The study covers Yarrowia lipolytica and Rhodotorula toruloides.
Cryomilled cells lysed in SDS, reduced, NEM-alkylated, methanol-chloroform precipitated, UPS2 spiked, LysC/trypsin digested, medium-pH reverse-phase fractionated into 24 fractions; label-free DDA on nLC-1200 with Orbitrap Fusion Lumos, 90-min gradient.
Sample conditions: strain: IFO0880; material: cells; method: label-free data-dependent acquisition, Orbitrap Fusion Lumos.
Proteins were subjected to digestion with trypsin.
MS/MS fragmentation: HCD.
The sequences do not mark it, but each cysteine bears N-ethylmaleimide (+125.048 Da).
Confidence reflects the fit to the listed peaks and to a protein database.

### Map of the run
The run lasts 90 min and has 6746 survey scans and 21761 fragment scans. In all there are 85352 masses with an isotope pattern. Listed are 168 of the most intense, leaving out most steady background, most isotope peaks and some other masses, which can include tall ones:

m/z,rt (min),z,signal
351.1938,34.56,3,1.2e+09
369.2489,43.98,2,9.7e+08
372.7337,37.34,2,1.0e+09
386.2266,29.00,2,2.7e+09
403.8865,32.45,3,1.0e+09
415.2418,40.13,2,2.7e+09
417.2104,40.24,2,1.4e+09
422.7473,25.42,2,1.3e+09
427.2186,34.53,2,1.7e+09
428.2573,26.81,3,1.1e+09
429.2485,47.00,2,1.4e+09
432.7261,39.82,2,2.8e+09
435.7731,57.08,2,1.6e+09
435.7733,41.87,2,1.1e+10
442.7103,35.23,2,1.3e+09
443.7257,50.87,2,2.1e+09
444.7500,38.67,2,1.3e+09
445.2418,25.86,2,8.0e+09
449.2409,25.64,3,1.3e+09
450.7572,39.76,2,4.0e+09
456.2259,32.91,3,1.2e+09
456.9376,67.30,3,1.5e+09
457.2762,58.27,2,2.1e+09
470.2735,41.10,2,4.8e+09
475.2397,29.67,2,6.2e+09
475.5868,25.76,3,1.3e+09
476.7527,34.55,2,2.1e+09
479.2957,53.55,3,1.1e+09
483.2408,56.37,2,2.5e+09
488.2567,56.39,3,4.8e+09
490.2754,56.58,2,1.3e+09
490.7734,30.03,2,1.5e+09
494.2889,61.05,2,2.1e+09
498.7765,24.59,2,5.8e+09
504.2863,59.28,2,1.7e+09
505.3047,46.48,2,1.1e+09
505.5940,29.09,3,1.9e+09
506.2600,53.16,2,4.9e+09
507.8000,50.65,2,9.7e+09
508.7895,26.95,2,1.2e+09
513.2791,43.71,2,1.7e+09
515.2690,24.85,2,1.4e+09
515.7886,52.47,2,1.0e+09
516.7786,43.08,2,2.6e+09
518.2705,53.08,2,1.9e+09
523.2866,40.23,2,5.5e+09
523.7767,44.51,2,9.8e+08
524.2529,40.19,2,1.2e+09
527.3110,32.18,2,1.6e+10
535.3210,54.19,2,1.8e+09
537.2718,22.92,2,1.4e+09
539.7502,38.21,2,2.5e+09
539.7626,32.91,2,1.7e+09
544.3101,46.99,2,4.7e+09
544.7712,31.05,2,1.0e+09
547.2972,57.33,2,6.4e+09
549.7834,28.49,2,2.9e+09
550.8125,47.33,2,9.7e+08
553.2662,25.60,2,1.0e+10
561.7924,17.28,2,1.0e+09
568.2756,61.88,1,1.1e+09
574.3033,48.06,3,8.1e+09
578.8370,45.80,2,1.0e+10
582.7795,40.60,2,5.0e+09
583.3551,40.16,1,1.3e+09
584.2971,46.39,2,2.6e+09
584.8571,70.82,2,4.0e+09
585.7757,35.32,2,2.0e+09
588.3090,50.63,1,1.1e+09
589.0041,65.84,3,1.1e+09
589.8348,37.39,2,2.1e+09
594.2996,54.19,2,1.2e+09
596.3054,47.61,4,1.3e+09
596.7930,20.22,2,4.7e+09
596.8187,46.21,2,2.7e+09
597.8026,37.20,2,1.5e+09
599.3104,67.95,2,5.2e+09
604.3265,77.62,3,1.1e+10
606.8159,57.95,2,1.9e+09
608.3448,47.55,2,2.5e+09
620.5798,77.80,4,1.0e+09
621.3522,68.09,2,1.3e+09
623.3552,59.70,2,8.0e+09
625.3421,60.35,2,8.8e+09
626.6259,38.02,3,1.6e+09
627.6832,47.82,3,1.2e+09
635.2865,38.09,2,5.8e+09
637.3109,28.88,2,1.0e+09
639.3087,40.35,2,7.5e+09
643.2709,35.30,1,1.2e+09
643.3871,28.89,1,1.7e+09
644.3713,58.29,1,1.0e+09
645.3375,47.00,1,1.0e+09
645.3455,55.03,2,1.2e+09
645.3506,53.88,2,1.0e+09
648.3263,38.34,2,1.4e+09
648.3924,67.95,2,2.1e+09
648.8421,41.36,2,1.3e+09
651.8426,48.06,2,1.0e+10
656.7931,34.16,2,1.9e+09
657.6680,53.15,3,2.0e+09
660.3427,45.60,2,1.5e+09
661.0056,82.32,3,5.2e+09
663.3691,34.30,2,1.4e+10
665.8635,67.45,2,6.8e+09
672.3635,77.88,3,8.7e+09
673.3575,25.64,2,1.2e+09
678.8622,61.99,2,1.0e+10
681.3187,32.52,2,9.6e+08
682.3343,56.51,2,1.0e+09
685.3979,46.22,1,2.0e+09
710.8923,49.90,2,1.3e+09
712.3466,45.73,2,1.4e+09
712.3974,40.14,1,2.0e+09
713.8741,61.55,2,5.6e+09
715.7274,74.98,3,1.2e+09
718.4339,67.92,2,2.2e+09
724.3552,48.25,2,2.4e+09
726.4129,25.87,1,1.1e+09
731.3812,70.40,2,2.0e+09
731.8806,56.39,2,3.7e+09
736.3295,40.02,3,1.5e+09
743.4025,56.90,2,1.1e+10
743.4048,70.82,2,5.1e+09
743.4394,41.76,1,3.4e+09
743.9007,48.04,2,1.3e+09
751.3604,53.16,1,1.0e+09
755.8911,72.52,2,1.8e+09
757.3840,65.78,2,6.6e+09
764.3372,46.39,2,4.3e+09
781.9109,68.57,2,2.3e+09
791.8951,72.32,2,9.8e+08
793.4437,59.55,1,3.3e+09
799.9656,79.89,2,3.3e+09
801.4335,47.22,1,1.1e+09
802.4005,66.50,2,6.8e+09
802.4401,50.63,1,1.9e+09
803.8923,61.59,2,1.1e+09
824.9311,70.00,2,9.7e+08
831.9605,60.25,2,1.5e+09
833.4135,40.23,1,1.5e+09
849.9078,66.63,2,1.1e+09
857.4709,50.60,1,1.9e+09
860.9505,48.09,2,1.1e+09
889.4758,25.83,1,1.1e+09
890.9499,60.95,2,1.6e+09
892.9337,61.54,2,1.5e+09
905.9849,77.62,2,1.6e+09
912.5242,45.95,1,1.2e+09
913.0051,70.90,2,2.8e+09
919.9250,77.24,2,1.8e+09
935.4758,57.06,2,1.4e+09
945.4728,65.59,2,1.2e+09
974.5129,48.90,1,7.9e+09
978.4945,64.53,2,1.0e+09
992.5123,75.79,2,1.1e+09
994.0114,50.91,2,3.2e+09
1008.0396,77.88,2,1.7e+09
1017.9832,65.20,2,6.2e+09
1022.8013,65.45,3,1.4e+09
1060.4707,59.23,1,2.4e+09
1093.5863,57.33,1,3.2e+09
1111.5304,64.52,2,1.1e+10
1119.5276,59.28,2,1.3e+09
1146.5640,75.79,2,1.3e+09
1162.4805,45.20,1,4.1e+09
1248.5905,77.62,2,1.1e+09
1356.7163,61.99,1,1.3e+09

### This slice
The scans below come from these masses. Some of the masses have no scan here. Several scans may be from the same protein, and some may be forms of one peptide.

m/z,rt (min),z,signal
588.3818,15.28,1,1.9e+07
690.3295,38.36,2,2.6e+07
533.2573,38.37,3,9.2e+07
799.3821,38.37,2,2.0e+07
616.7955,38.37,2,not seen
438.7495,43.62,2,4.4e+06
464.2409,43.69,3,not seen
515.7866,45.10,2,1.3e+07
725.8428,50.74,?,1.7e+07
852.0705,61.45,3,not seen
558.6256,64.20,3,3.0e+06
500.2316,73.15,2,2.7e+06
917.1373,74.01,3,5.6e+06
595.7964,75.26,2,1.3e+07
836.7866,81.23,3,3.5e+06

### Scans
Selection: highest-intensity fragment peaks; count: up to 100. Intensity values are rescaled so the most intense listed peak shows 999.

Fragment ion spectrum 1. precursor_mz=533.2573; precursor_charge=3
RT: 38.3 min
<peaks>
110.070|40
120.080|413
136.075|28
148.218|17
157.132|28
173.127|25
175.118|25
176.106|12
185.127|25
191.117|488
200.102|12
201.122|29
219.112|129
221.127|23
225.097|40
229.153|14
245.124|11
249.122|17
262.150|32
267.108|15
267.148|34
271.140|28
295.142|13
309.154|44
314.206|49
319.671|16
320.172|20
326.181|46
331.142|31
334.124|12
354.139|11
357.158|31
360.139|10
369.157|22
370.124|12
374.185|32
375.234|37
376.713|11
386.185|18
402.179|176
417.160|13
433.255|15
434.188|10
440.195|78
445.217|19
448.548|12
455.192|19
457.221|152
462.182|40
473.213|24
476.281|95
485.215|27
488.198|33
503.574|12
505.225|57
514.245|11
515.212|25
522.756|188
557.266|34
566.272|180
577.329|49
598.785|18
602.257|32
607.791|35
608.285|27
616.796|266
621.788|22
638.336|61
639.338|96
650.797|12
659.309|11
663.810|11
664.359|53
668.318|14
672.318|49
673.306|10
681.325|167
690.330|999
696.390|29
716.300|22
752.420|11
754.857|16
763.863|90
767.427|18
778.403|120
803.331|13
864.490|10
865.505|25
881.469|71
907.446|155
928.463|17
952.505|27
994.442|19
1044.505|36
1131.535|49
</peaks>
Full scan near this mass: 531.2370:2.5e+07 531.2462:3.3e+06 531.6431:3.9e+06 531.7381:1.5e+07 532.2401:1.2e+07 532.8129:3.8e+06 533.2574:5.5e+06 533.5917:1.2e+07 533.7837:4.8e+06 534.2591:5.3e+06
Plausible peptides:
#1 AFFTSHENSTTLSR [0.99]
Protein: RNA helicase (Rt10032_c01g0117, A0A511K6Y0)
Annotated peaks: 110.070 (Imm-H); 120.080 (Imm-F); 173.127 (internal LS-CO); 175.118 (y1); 191.117 (a2); 201.122 (internal LS); 219.112 (b2); 221.127 (internal FT-CO); 225.097 (internal SH); 245.124 (y2-NH3); 249.122 (internal FT); 262.150 (y2); 267.108 (internal HE); 267.148 (internal FF-CO); 295.142 (internal FF); 354.139 (internal SHE); 375.234 (y3); 445.217 (y8-H2O^2); 473.213 (internal FTSH); 476.281 (y4); 514.245 (y9-NH3^2); 522.756 (y9^2); 557.266 (y10-H2O^2); 566.272 (y10^2); 577.329 (y5); 607.791 (y11-H2O^2); 608.285 (y11-NH3^2); 616.796 (y11^2); 664.359 (y6); 673.306 (b6-H2O); 681.325 (y12-H2O^2); 690.330 (y12^2); 754.857 (y13-H2O^2); 763.863 (y13^2); 778.403 (y7); 907.446 (y8); 1044.505 (y9); 1131.535 (y10)

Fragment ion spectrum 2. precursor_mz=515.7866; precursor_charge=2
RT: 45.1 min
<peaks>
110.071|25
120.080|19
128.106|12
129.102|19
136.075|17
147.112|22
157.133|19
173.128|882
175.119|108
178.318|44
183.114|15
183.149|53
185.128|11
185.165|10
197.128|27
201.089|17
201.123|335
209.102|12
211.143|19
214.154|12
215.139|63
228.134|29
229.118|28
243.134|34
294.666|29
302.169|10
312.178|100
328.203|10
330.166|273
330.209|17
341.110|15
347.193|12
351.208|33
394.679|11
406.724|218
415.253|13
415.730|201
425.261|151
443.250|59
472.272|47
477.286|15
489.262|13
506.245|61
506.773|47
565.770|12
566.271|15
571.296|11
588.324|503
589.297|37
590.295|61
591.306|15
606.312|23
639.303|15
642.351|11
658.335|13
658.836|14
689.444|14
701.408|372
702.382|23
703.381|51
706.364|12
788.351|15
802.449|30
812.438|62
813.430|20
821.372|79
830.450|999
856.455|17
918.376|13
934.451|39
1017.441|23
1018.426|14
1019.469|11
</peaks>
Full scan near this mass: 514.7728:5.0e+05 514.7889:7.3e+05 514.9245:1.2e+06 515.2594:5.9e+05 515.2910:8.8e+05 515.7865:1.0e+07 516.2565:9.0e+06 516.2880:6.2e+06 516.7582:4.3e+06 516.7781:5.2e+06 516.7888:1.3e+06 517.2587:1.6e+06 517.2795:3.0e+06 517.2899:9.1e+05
Plausible peptides:
#1 SIEIYLHR [0.99]
Protein: RNA helicase (Rt10032_c01g0117, A0A511K6Y0)
Annotated peaks: 110.071 (Imm-H); 136.075 (Imm-Y); 173.128 (a2); 175.119 (y1); 183.114 (b2-H2O); 201.123 (b2); 215.139 (internal IE-CO); 243.134 (internal IE); 294.666 (y4^2); 302.169 (a3); 312.178 (y2); 330.166 (b3); 351.208 (y5^2); 406.724 (y6-H2O^2); 415.253 (a4); 415.730 (y6^2); 425.261 (y3); 443.250 (b4); 472.272 (y7^2); 571.296 (y4-NH3); 588.324 (y4); 606.312 (b5); 701.408 (y5); 812.438 (y6-H2O); 813.430 (y6-NH3); 830.450 (y6); 856.455 (b7)

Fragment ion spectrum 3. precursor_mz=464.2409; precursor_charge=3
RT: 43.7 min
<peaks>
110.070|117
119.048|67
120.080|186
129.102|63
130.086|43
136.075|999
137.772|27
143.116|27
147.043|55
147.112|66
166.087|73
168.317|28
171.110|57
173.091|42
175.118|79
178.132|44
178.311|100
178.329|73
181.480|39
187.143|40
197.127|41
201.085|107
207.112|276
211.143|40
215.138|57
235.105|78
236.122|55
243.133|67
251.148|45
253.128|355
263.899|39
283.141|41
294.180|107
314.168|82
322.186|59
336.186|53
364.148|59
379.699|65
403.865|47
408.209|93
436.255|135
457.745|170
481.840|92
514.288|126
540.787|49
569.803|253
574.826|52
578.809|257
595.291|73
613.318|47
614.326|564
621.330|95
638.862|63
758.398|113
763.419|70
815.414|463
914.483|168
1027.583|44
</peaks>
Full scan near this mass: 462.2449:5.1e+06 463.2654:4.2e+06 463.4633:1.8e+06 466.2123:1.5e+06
Plausible peptides:
#1 YAELVGHRPTTF [0.99]
Protein: Proteophosphoglycan ppg4 (AAT19DRAFT_16727, A0A2T0A478)
Annotated peaks: 110.070 (Imm-H); 120.080 (Imm-F); 136.075 (Imm-Y); 166.087 (y1); 173.091 (internal AE-CO); 201.085 (internal AE); 207.112 (a2); 215.138 (internal EL-CO); 235.105 (b2); 243.133 (internal EL); 314.168 (internal AEL); 364.148 (b3); 379.699 (y6^2); 408.209 (y7^2); 457.745 (y8^2); 514.288 (y9^2); 569.803 (y10-H2O^2); 578.809 (y10^2); 613.318 (b11^2); 614.326 (y11^2); 621.330 (y5); 758.398 (y6); 815.414 (y7); 914.483 (y8); 1027.583 (y9)

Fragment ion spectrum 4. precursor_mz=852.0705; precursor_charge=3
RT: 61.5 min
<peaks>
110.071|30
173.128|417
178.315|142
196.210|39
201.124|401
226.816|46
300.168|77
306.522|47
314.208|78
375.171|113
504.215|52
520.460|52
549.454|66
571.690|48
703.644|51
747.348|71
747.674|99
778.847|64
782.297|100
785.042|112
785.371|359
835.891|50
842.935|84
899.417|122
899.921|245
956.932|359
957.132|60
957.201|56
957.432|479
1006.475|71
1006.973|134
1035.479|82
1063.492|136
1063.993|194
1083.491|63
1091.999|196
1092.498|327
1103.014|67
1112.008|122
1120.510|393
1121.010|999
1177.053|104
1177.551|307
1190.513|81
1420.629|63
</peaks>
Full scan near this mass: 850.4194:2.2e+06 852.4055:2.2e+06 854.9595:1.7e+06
Plausible peptides:
#1 SLLGGGGVDGAIHSAAGHTLYDECK selected as M+1 [0.99]
Protein: RHTO0S15e04962g1_1 (RHTO0S_15e04962g, A0A061BLT7)
Annotated peaks: 110.071 (Imm-H); 173.128 (a2); 201.124 (b2); 314.208 (b3); 375.171 (y2); 504.215 (y3); 778.847 (y13^2); 785.042 (y23^3); 785.371 (y23^3 13C); 899.417 (y16^2); 899.921 (y16^2 13C); 956.932 (y17^2); 957.432 (y17^2 13C); 1006.475 (y18^2); 1006.973 (y18^2 13C); 1063.492 (y20^2); 1063.993 (y20^2 13C); 1083.491 (y21-NH3^2); 1091.999 (y21^2); 1092.498 (y21^2 13C); 1120.510 (y22^2); 1121.010 (y22^2 13C); 1177.053 (y23^2); 1177.551 (y23^2 13C); 1190.513 (y9)

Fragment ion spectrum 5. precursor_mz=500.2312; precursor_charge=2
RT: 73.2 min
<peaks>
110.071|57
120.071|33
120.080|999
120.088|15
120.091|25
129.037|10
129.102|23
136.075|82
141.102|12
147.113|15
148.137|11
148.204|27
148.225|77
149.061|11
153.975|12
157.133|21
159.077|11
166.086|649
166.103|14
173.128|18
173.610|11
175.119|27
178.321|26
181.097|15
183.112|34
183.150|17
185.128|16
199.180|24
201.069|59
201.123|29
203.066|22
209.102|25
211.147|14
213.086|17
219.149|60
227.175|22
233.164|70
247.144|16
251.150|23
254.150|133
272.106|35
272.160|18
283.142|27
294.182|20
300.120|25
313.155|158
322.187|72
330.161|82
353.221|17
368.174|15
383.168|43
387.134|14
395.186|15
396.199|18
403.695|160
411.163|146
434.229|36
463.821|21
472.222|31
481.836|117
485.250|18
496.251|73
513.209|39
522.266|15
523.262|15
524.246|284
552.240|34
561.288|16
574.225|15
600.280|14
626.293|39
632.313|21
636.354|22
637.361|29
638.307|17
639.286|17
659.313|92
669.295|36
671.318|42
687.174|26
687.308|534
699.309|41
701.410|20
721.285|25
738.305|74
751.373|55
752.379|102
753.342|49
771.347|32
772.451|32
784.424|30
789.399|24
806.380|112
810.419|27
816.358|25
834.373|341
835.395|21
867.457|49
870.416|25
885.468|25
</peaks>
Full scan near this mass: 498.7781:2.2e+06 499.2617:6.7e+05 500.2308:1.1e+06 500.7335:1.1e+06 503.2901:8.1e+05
Plausible peptides:
#1 SDAHLYFF [0.95]
Protein: Pheromone-processing carboxypeptidase KEX1 (Rt10032_c19g6174, A0A511KP58)
Annotated peaks: 110.071 (Imm-H); 120.080 (Imm-F); 136.075 (Imm-Y); 166.086 (y1); 203.066 (b2); 209.102 (internal AH); 251.150 (internal HL); 313.155 (y2); 322.187 (internal AHL); 383.168 (a4); 411.163 (b4); 485.250 (internal AHLY); 496.251 (a5); 524.246 (b5); 659.313 (a6); 669.295 (b6-H2O); 687.308 (b6); 806.380 (a7); 834.373 (b7)

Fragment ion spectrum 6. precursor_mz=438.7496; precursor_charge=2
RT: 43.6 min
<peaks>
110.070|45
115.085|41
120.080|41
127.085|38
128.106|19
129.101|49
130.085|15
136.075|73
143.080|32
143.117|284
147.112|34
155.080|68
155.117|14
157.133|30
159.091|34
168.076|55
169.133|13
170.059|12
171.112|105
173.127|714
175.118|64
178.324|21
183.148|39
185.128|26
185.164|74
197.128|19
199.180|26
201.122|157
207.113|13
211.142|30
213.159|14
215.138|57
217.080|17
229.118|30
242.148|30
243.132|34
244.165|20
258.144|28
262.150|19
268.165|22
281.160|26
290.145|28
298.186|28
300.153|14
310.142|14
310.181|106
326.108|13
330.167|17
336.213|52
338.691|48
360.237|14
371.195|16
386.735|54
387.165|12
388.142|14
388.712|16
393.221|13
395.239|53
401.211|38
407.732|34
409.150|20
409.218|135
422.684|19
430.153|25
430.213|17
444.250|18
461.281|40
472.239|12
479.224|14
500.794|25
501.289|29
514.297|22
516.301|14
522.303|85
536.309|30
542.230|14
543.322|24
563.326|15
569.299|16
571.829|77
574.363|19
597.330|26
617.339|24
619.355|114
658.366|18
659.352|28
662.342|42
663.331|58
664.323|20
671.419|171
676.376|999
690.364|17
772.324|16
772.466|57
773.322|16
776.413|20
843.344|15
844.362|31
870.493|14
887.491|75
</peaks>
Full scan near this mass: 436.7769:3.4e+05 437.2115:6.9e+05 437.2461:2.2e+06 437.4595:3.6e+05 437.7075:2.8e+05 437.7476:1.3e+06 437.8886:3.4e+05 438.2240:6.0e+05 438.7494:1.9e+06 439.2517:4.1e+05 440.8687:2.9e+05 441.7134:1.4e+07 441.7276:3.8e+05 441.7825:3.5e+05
Plausible peptides:
#1 TVGPIFSR [0.99]
Protein: RHTO0S15e04962g1_1 (RHTO0S_15e04962g, A0A061BLT7)
Annotated peaks: 120.080 (Imm-F); 127.085 (internal GP-CO); 155.080 (internal GP); 173.127 (a2); 175.118 (y1); 183.148 (internal PI-CO); 201.122 (b2); 211.142 (internal PI); 258.144 (b3); 262.150 (y2); 268.165 (internal GPI); 310.181 (y5^2); 338.691 (y6^2); 409.218 (y3); 522.303 (y4); 597.330 (b6-H2O); 619.355 (y5); 658.366 (y6-H2O); 659.352 (y6-NH3); 676.376 (y6)

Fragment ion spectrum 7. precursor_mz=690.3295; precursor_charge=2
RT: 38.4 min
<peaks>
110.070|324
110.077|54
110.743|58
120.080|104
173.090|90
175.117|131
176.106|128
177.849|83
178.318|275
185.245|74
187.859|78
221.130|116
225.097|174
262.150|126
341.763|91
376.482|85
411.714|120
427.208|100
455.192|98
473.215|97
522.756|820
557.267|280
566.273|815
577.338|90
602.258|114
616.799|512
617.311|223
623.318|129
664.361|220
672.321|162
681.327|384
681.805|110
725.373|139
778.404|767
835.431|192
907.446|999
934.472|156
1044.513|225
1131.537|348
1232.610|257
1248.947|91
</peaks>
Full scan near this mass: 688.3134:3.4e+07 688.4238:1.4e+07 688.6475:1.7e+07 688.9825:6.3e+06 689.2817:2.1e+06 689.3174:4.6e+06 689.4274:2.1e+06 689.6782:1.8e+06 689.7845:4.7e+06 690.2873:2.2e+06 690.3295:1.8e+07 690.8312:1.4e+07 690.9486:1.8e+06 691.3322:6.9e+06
Against scan 1, this peptide measures about 218.11 Da lighter. The two peak together, so the shorter may have broken off the longer in the ion source. Recurring here: that scan's y6, y7, y8, y9, y9^2, y10, y10^2 and y11^2.
Plausible peptides:
#1 FTSHENSTTLSR [0.99]
Protein: RNA helicase (Rt10032_c01g0117, A0A511K6Y0)
Annotated peaks: 110.070 (Imm-H); 120.080 (Imm-F); 175.117 (y1); 221.130 (a2); 225.097 (internal SH); 262.150 (y2); 473.215 (b4); 522.756 (y9^2); 557.267 (y10-H2O^2); 566.273 (y10^2); 577.338 (y5); 602.258 (b5); 616.799 (y11^2); 664.361 (y6); 681.327 (p-H2O^2); 778.404 (y7); 907.446 (y8); 1044.513 (y9); 1131.537 (y10)

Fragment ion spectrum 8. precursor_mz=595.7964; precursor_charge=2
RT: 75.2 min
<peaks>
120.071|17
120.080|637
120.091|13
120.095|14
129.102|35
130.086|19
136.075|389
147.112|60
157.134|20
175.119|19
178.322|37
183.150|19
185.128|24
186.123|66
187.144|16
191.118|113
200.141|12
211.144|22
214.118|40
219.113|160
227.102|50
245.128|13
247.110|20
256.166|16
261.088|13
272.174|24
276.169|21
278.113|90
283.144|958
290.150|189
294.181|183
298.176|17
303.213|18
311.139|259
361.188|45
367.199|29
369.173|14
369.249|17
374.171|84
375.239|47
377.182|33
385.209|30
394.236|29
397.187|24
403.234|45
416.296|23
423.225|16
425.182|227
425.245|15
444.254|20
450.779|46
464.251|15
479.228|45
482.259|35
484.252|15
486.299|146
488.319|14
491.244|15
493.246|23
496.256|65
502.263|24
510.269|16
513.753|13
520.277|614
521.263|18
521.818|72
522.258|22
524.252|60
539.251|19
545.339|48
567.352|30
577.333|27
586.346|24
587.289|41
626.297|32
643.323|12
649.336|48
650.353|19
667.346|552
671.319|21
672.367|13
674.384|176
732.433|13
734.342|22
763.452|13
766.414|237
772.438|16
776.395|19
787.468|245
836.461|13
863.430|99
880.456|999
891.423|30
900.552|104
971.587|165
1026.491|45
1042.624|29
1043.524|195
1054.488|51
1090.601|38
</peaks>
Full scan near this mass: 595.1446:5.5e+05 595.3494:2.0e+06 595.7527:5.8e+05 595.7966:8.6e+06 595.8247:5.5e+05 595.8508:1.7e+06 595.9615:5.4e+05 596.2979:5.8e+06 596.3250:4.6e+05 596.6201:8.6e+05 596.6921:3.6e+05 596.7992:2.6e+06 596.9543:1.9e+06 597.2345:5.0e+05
Plausible peptides:
#1 FYNVFPEFK [0.99]
Protein: a variant or close relative of Pheromone-processing carboxypeptidase KEX1 (Rt10032_c19g6174, A0A511KP58)
Annotated peaks: 120.080 (Imm-F); 129.102 (y1-H2O); 130.086 (y1-NH3); 136.075 (Imm-Y); 147.112 (y1); 186.123 (internal NV-CO); 214.118 (internal NV); 227.102 (internal PE); 245.128 (internal FP); 276.169 (y2-H2O); 278.113 (internal YN); 283.144 (a2); 294.181 (y2); 311.139 (b2); 361.188 (internal NVF); 374.171 (internal FPE); 377.182 (internal YNV); 397.187 (a3); 423.225 (y3); 425.182 (b3); 496.256 (a4); 502.263 (y4-H2O); 513.753 (y8-NH3^2); 520.277 (y4); 524.252 (b4); 587.289 (p-NH3^2); 643.323 (a5); 649.336 (y5-H2O); 667.346 (y5); 671.319 (b5); 766.414 (y6); 863.430 (y7-NH3); 880.456 (y7); 1043.524 (y8)

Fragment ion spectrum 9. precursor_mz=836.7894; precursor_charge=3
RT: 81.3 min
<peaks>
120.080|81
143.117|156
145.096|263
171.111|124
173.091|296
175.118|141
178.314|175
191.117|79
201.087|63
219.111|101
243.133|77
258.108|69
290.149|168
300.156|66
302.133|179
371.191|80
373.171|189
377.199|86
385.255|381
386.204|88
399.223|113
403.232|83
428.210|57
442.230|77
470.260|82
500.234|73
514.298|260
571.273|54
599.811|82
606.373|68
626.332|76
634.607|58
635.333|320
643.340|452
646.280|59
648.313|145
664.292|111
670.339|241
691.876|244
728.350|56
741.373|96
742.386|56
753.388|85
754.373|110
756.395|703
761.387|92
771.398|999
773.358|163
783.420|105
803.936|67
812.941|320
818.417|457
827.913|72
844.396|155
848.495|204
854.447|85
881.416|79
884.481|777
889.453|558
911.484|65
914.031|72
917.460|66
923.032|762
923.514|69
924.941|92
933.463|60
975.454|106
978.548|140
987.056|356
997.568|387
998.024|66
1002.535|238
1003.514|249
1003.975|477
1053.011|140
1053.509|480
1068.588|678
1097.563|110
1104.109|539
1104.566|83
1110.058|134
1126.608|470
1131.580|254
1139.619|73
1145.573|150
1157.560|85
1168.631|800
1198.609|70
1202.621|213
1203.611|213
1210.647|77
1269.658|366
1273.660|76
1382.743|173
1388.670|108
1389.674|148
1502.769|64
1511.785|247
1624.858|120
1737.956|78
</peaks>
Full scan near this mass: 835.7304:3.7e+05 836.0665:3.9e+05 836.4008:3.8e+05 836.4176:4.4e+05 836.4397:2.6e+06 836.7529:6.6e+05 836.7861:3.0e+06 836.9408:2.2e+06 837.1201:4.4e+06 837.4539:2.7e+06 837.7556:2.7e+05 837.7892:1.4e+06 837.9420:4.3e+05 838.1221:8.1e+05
Plausible peptides: unidentified

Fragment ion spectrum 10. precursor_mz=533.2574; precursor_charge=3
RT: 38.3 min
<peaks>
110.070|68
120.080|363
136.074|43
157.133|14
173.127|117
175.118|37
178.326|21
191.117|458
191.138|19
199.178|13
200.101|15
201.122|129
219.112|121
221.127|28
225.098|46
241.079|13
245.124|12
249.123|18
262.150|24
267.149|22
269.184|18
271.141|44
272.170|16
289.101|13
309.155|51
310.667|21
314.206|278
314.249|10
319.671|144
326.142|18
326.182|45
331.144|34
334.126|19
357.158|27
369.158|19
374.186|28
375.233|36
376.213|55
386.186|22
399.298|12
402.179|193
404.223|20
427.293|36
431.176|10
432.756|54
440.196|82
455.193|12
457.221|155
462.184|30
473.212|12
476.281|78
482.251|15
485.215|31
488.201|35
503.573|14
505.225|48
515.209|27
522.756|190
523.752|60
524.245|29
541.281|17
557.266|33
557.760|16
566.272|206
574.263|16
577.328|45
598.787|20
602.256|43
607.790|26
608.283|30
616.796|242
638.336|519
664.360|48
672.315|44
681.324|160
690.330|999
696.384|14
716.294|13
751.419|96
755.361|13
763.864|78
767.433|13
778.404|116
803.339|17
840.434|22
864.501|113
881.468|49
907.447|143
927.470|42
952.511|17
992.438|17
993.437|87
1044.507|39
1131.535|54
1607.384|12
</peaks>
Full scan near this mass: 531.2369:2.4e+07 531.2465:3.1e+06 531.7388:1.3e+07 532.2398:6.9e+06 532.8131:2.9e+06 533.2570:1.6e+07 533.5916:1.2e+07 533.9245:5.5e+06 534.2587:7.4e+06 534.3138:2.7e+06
Same precursor as scan 1 and at about the same time. Recurring here: scan 1's y8, y9, y9^2, y10, y10^2, y11^2, y12^2 and y13^2.
Plausible peptides:
#1 AFFTSHENSTTLSR [0.99]
Protein: RNA helicase (Rt10032_c01g0117, A0A511K6Y0)
Annotated peaks: 110.070 (Imm-H); 120.080 (Imm-F); 173.127 (internal LS-CO); 175.118 (y1); 191.117 (a2); 201.122 (internal LS); 219.112 (b2); 221.127 (internal FT-CO); 225.098 (internal SH); 245.124 (y2-NH3); 249.123 (internal FT); 262.150 (y2); 326.142 (internal TSH); 375.233 (y3); 473.212 (internal FTSH); 476.281 (y4); 522.756 (y9^2); 557.266 (y10-H2O^2); 557.760 (y10-NH3^2); 566.272 (y10^2); 577.328 (y5); 607.790 (y11-H2O^2); 608.283 (y11-NH3^2); 616.796 (y11^2); 664.360 (y6); 681.324 (y12-H2O^2); 690.330 (y12^2); 763.864 (y13^2); 778.404 (y7); 907.447 (y8); 1044.507 (y9); 1131.535 (y10)

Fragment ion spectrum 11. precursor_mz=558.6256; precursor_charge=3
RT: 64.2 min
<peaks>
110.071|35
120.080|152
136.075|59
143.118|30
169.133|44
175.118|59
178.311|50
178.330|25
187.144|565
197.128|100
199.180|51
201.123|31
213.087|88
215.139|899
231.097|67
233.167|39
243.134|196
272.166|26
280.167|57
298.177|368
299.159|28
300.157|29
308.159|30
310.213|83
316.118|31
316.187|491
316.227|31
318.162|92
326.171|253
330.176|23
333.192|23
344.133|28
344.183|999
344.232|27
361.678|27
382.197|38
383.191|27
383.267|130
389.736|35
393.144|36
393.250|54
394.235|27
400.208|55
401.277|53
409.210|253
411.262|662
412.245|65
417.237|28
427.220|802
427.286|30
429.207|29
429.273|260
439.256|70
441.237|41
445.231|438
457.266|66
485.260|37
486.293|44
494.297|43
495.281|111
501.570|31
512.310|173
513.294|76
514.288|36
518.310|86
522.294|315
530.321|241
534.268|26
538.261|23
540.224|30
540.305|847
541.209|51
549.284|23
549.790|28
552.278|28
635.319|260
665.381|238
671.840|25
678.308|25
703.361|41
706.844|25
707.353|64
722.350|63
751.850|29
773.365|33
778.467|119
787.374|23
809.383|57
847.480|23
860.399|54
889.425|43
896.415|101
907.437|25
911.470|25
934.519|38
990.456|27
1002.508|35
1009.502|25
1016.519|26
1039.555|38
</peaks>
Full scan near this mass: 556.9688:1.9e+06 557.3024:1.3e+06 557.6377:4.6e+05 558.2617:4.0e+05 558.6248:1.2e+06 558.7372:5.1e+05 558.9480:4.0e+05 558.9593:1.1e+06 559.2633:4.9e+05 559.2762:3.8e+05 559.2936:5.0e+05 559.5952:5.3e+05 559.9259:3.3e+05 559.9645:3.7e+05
Plausible peptides:
#1 RFTIFLSSSPAEYR [0.90]
Protein: Proteophosphoglycan ppg4 (AAT19DRAFT_16727, A0A2T0A478)
Annotated peaks: 120.080 (Imm-F); 136.075 (Imm-Y); 175.118 (y1); 318.162 (y5^2); 333.192 (b5^2); 361.678 (y6^2); 389.736 (b6^2); 518.310 (b4); 538.261 (y4); 635.319 (y5); 665.381 (b5); 722.350 (y6); 778.467 (b6); 809.383 (y7); 847.480 (b7-H2O); 896.415 (y8); 934.519 (b8-H2O); 1009.502 (y9); 1039.555 (b9)

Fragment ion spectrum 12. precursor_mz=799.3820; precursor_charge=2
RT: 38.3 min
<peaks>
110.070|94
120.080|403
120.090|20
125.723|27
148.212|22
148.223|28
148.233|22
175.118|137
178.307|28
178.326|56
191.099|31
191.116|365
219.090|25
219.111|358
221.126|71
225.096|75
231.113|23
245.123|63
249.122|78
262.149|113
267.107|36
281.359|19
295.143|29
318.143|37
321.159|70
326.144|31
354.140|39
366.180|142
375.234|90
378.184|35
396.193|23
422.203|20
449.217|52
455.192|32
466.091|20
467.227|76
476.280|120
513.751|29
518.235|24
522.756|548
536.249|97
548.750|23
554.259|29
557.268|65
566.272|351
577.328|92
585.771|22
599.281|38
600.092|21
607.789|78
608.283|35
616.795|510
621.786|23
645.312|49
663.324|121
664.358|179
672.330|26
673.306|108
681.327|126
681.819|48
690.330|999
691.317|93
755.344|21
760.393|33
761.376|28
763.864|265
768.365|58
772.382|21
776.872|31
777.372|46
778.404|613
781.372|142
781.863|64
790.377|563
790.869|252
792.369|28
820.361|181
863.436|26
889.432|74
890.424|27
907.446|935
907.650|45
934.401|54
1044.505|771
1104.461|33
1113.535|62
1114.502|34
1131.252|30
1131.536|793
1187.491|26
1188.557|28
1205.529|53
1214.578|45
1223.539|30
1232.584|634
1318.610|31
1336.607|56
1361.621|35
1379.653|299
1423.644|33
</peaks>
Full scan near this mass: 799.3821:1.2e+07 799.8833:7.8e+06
Same neutral mass as scan 1, at another charge and at about the same time. Recurring here: that scan's y8, y9, y9^2, y10, y10^2, y11^2, y12^2 and y13^2.
Plausible peptides:
#1 AFFTSHENSTTLSR [0.99]
Protein: RNA helicase (Rt10032_c01g0117, A0A511K6Y0)
Annotated peaks: 110.070 (Imm-H); 120.080 (Imm-F); 175.118 (y1); 191.116 (a2); 219.111 (b2); 221.126 (internal FT-CO); 225.096 (internal SH); 231.113 (internal FT-H2O); 245.123 (y2-NH3); 249.122 (internal FT); 262.149 (y2); 267.107 (internal HE); 295.143 (internal FF); 326.144 (internal TSH); 354.140 (internal SHE); 366.180 (b3); 375.234 (y3); 396.193 (internal FFT); 449.217 (b4-H2O); 467.227 (b4); 476.280 (y4); 513.751 (y9-H2O^2); 522.756 (y9^2); 536.249 (b5-H2O); 554.259 (b5); 557.268 (y10-H2O^2); 566.272 (y10^2); 577.328 (y5); 607.789 (y11-H2O^2); 608.283 (y11-NH3^2); 616.795 (y11^2); 663.324 (a6); 664.358 (y6); 673.306 (b6-H2O); 681.327 (y12-H2O^2); 681.819 (y12-NH3^2); 690.330 (y12^2); 691.317 (b6); 755.344 (y13-NH3^2); 760.393 (y7-H2O); 761.376 (y7-NH3); 763.864 (y13^2); 778.404 (y7); 790.377 (p-H2O^2); 790.869 (p-NH3^2); 792.369 (a7); 820.361 (b7); 889.432 (y8-H2O); 890.424 (y8-NH3); 907.446 (y8); 934.401 (b8); 1044.505 (y9); 1113.535 (y10-H2O); 1114.502 (y10-NH3); 1131.536 (y10); 1205.529 (b11-H2O); 1214.578 (y11-H2O); 1223.539 (b11); 1232.584 (y11); 1318.610 (b12-H2O); 1336.607 (b12); 1379.653 (y12); 1423.644 (b13)

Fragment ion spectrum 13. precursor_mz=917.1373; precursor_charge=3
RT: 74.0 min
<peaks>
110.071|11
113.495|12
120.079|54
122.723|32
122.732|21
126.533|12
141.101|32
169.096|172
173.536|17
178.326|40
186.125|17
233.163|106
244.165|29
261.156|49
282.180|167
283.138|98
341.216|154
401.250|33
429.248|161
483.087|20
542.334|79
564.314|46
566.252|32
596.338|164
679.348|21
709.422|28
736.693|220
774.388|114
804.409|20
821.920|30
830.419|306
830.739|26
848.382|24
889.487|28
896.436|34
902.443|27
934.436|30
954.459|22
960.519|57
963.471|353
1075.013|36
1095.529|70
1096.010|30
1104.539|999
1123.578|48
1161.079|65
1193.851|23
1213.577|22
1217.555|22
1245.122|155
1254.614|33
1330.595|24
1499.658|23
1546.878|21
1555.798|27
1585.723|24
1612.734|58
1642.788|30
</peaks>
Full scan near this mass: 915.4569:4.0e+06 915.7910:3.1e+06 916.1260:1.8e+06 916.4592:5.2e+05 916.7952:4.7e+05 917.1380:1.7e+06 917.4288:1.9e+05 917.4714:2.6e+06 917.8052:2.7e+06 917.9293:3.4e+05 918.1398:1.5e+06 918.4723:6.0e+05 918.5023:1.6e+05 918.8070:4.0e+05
Plausible peptides:
#1 FIPALPGQPADSSLTMYGGHIPSAPPK [0.99]
Protein: a variant or close relative of Pheromone-processing carboxypeptidase KEX1 (Rt10032_c19g6174, A0A511KP58)
Annotated peaks: 110.071 (Imm-H); 120.079 (Imm-F); 141.101 (internal PA-CO); 169.096 (internal PA); 233.163 (a2); 244.165 (y2); 261.156 (b2); 282.180 (internal IPA); 283.138 (internal PGQ); 341.216 (y3); 401.250 (a4); 429.248 (b4); 542.334 (b5); 564.314 (internal PALPGQ); 566.252 (internal PGQPAD); 596.338 (y6); 709.422 (y7); 821.920 (y16^2); 830.419 (y25^3); 954.459 (y19-H2O^2); 960.519 (y10); 963.471 (y19^2); 1095.529 (y22-H2O^2); 1096.010 (y22-NH3^2); 1104.539 (y22^2); 1123.578 (y11); 1161.079 (y23^2); 1245.122 (y25^2); 1254.614 (y12); 1555.798 (y15)

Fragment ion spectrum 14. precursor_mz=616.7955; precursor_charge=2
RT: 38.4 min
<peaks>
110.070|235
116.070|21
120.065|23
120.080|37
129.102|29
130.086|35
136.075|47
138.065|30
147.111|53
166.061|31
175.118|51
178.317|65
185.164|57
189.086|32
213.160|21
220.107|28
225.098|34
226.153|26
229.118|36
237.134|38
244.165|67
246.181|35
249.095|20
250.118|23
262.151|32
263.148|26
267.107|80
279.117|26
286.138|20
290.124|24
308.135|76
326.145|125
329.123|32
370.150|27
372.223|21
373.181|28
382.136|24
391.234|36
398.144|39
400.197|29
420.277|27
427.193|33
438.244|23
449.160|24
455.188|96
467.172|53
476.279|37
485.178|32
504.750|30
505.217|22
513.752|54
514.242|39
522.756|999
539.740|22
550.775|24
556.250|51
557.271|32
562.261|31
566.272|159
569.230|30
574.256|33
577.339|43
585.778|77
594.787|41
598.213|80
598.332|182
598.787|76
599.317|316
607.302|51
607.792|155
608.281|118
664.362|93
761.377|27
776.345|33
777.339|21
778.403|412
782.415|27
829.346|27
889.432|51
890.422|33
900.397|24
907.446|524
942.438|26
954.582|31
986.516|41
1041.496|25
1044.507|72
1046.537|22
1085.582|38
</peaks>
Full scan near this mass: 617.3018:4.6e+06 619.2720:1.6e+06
Against scan 7, this peptide measures about 147.07 Da lighter. Shared peaks include scan 7's y1, y2, y6, y7, y8, y9, y9^2 and y10^2. Moved by the same mass: that scan's b4 to 326.145 (b3 here), b5 to 455.188 (b4 here).
Plausible peptides:
#1 TSHENSTTLSR [0.99]
Protein: RNA helicase (Rt10032_c01g0117, A0A511K6Y0)
Annotated peaks: 110.070 (Imm-H); 175.118 (y1); 189.086 (b2); 225.098 (internal SH); 262.151 (y2); 267.107 (internal HE); 308.135 (b3-H2O); 326.145 (b3); 370.150 (b7-H2O^2); 427.193 (a4); 455.188 (b4); 476.279 (y4); 513.752 (y9-H2O^2); 514.242 (y9-NH3^2); 522.756 (y9^2); 557.271 (y10-H2O^2); 566.272 (y10^2); 569.230 (b5); 607.792 (p-H2O^2); 608.281 (p-NH3^2); 664.362 (y6); 761.377 (y7-NH3); 778.403 (y7); 889.432 (y8-H2O); 890.422 (y8-NH3); 907.446 (y8); 1044.507 (y9)

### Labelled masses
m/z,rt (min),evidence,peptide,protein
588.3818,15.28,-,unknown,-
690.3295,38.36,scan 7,FTSHENSTTLSR,RNA helicase (A0A511K6Y0)
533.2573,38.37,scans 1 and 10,AFFTSHENSTTLSR,RNA helicase (A0A511K6Y0)
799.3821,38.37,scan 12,AFFTSHENSTTLSR,RNA helicase (A0A511K6Y0)
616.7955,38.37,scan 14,TSHENSTTLSR,RNA helicase (A0A511K6Y0)
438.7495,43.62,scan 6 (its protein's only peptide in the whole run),TVGPIFSR,RHTO0S15e04962g1_1 (A0A061BLT7) (rests on one peptide)
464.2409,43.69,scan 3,YAELVGHRPTTF,Proteophosphoglycan ppg4 (A0A2T0A478)
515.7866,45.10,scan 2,SIEIYLHR,RNA helicase (A0A511K6Y0)
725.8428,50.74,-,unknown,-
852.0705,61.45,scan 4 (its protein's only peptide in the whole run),SLLGGGGVDGAIHSAAGHTLYDECK selected as M+1,RHTO0S15e04962g1_1 (A0A061BLT7) (rests on one peptide)
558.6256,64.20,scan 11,RFTIFLSSSPAEYR,Proteophosphoglycan ppg4 (A0A2T0A478)
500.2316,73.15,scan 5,SDAHLYFF,Pheromone-processing carboxypeptidase KEX1 (A0A511KP58)
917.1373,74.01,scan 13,FIPALPGQPADSSLTMYGGHIPSAPPK,a variant or close relative of Pheromone-processing carboxypeptidase KEX1 (A0A511KP58)
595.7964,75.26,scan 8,FYNVFPEFK,a variant or close relative of Pheromone-processing carboxypeptidase KEX1 (A0A511KP58)
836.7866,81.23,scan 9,unknown,-

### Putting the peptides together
- Scans 1, 2, 7, 10, 12 and 14: 4 peptides of RNA helicase (Rt10032_c01g0117, A0A511K6Y0). These scans cover residues 306-319 and 666-673 of its 1092 residues.
- Scans 3 and 11: 2 peptides of Proteophosphoglycan ppg4 (AAT19DRAFT_16727, A0A2T0A478). These scans cover residues 178-203 of its 509 residues.
- Scans 4 and 6: 2 peptides of RHTO0S15e04962g1_1 (RHTO0S_15e04962g, A0A061BLT7). These scans cover residues 136-160 and 186-193 of its 327 residues.
- Scans 5, 8 and 13: 3 peptides of Pheromone-processing carboxypeptidase KEX1 (Rt10032_c19g6174, A0A511KP58) or of its close relatives.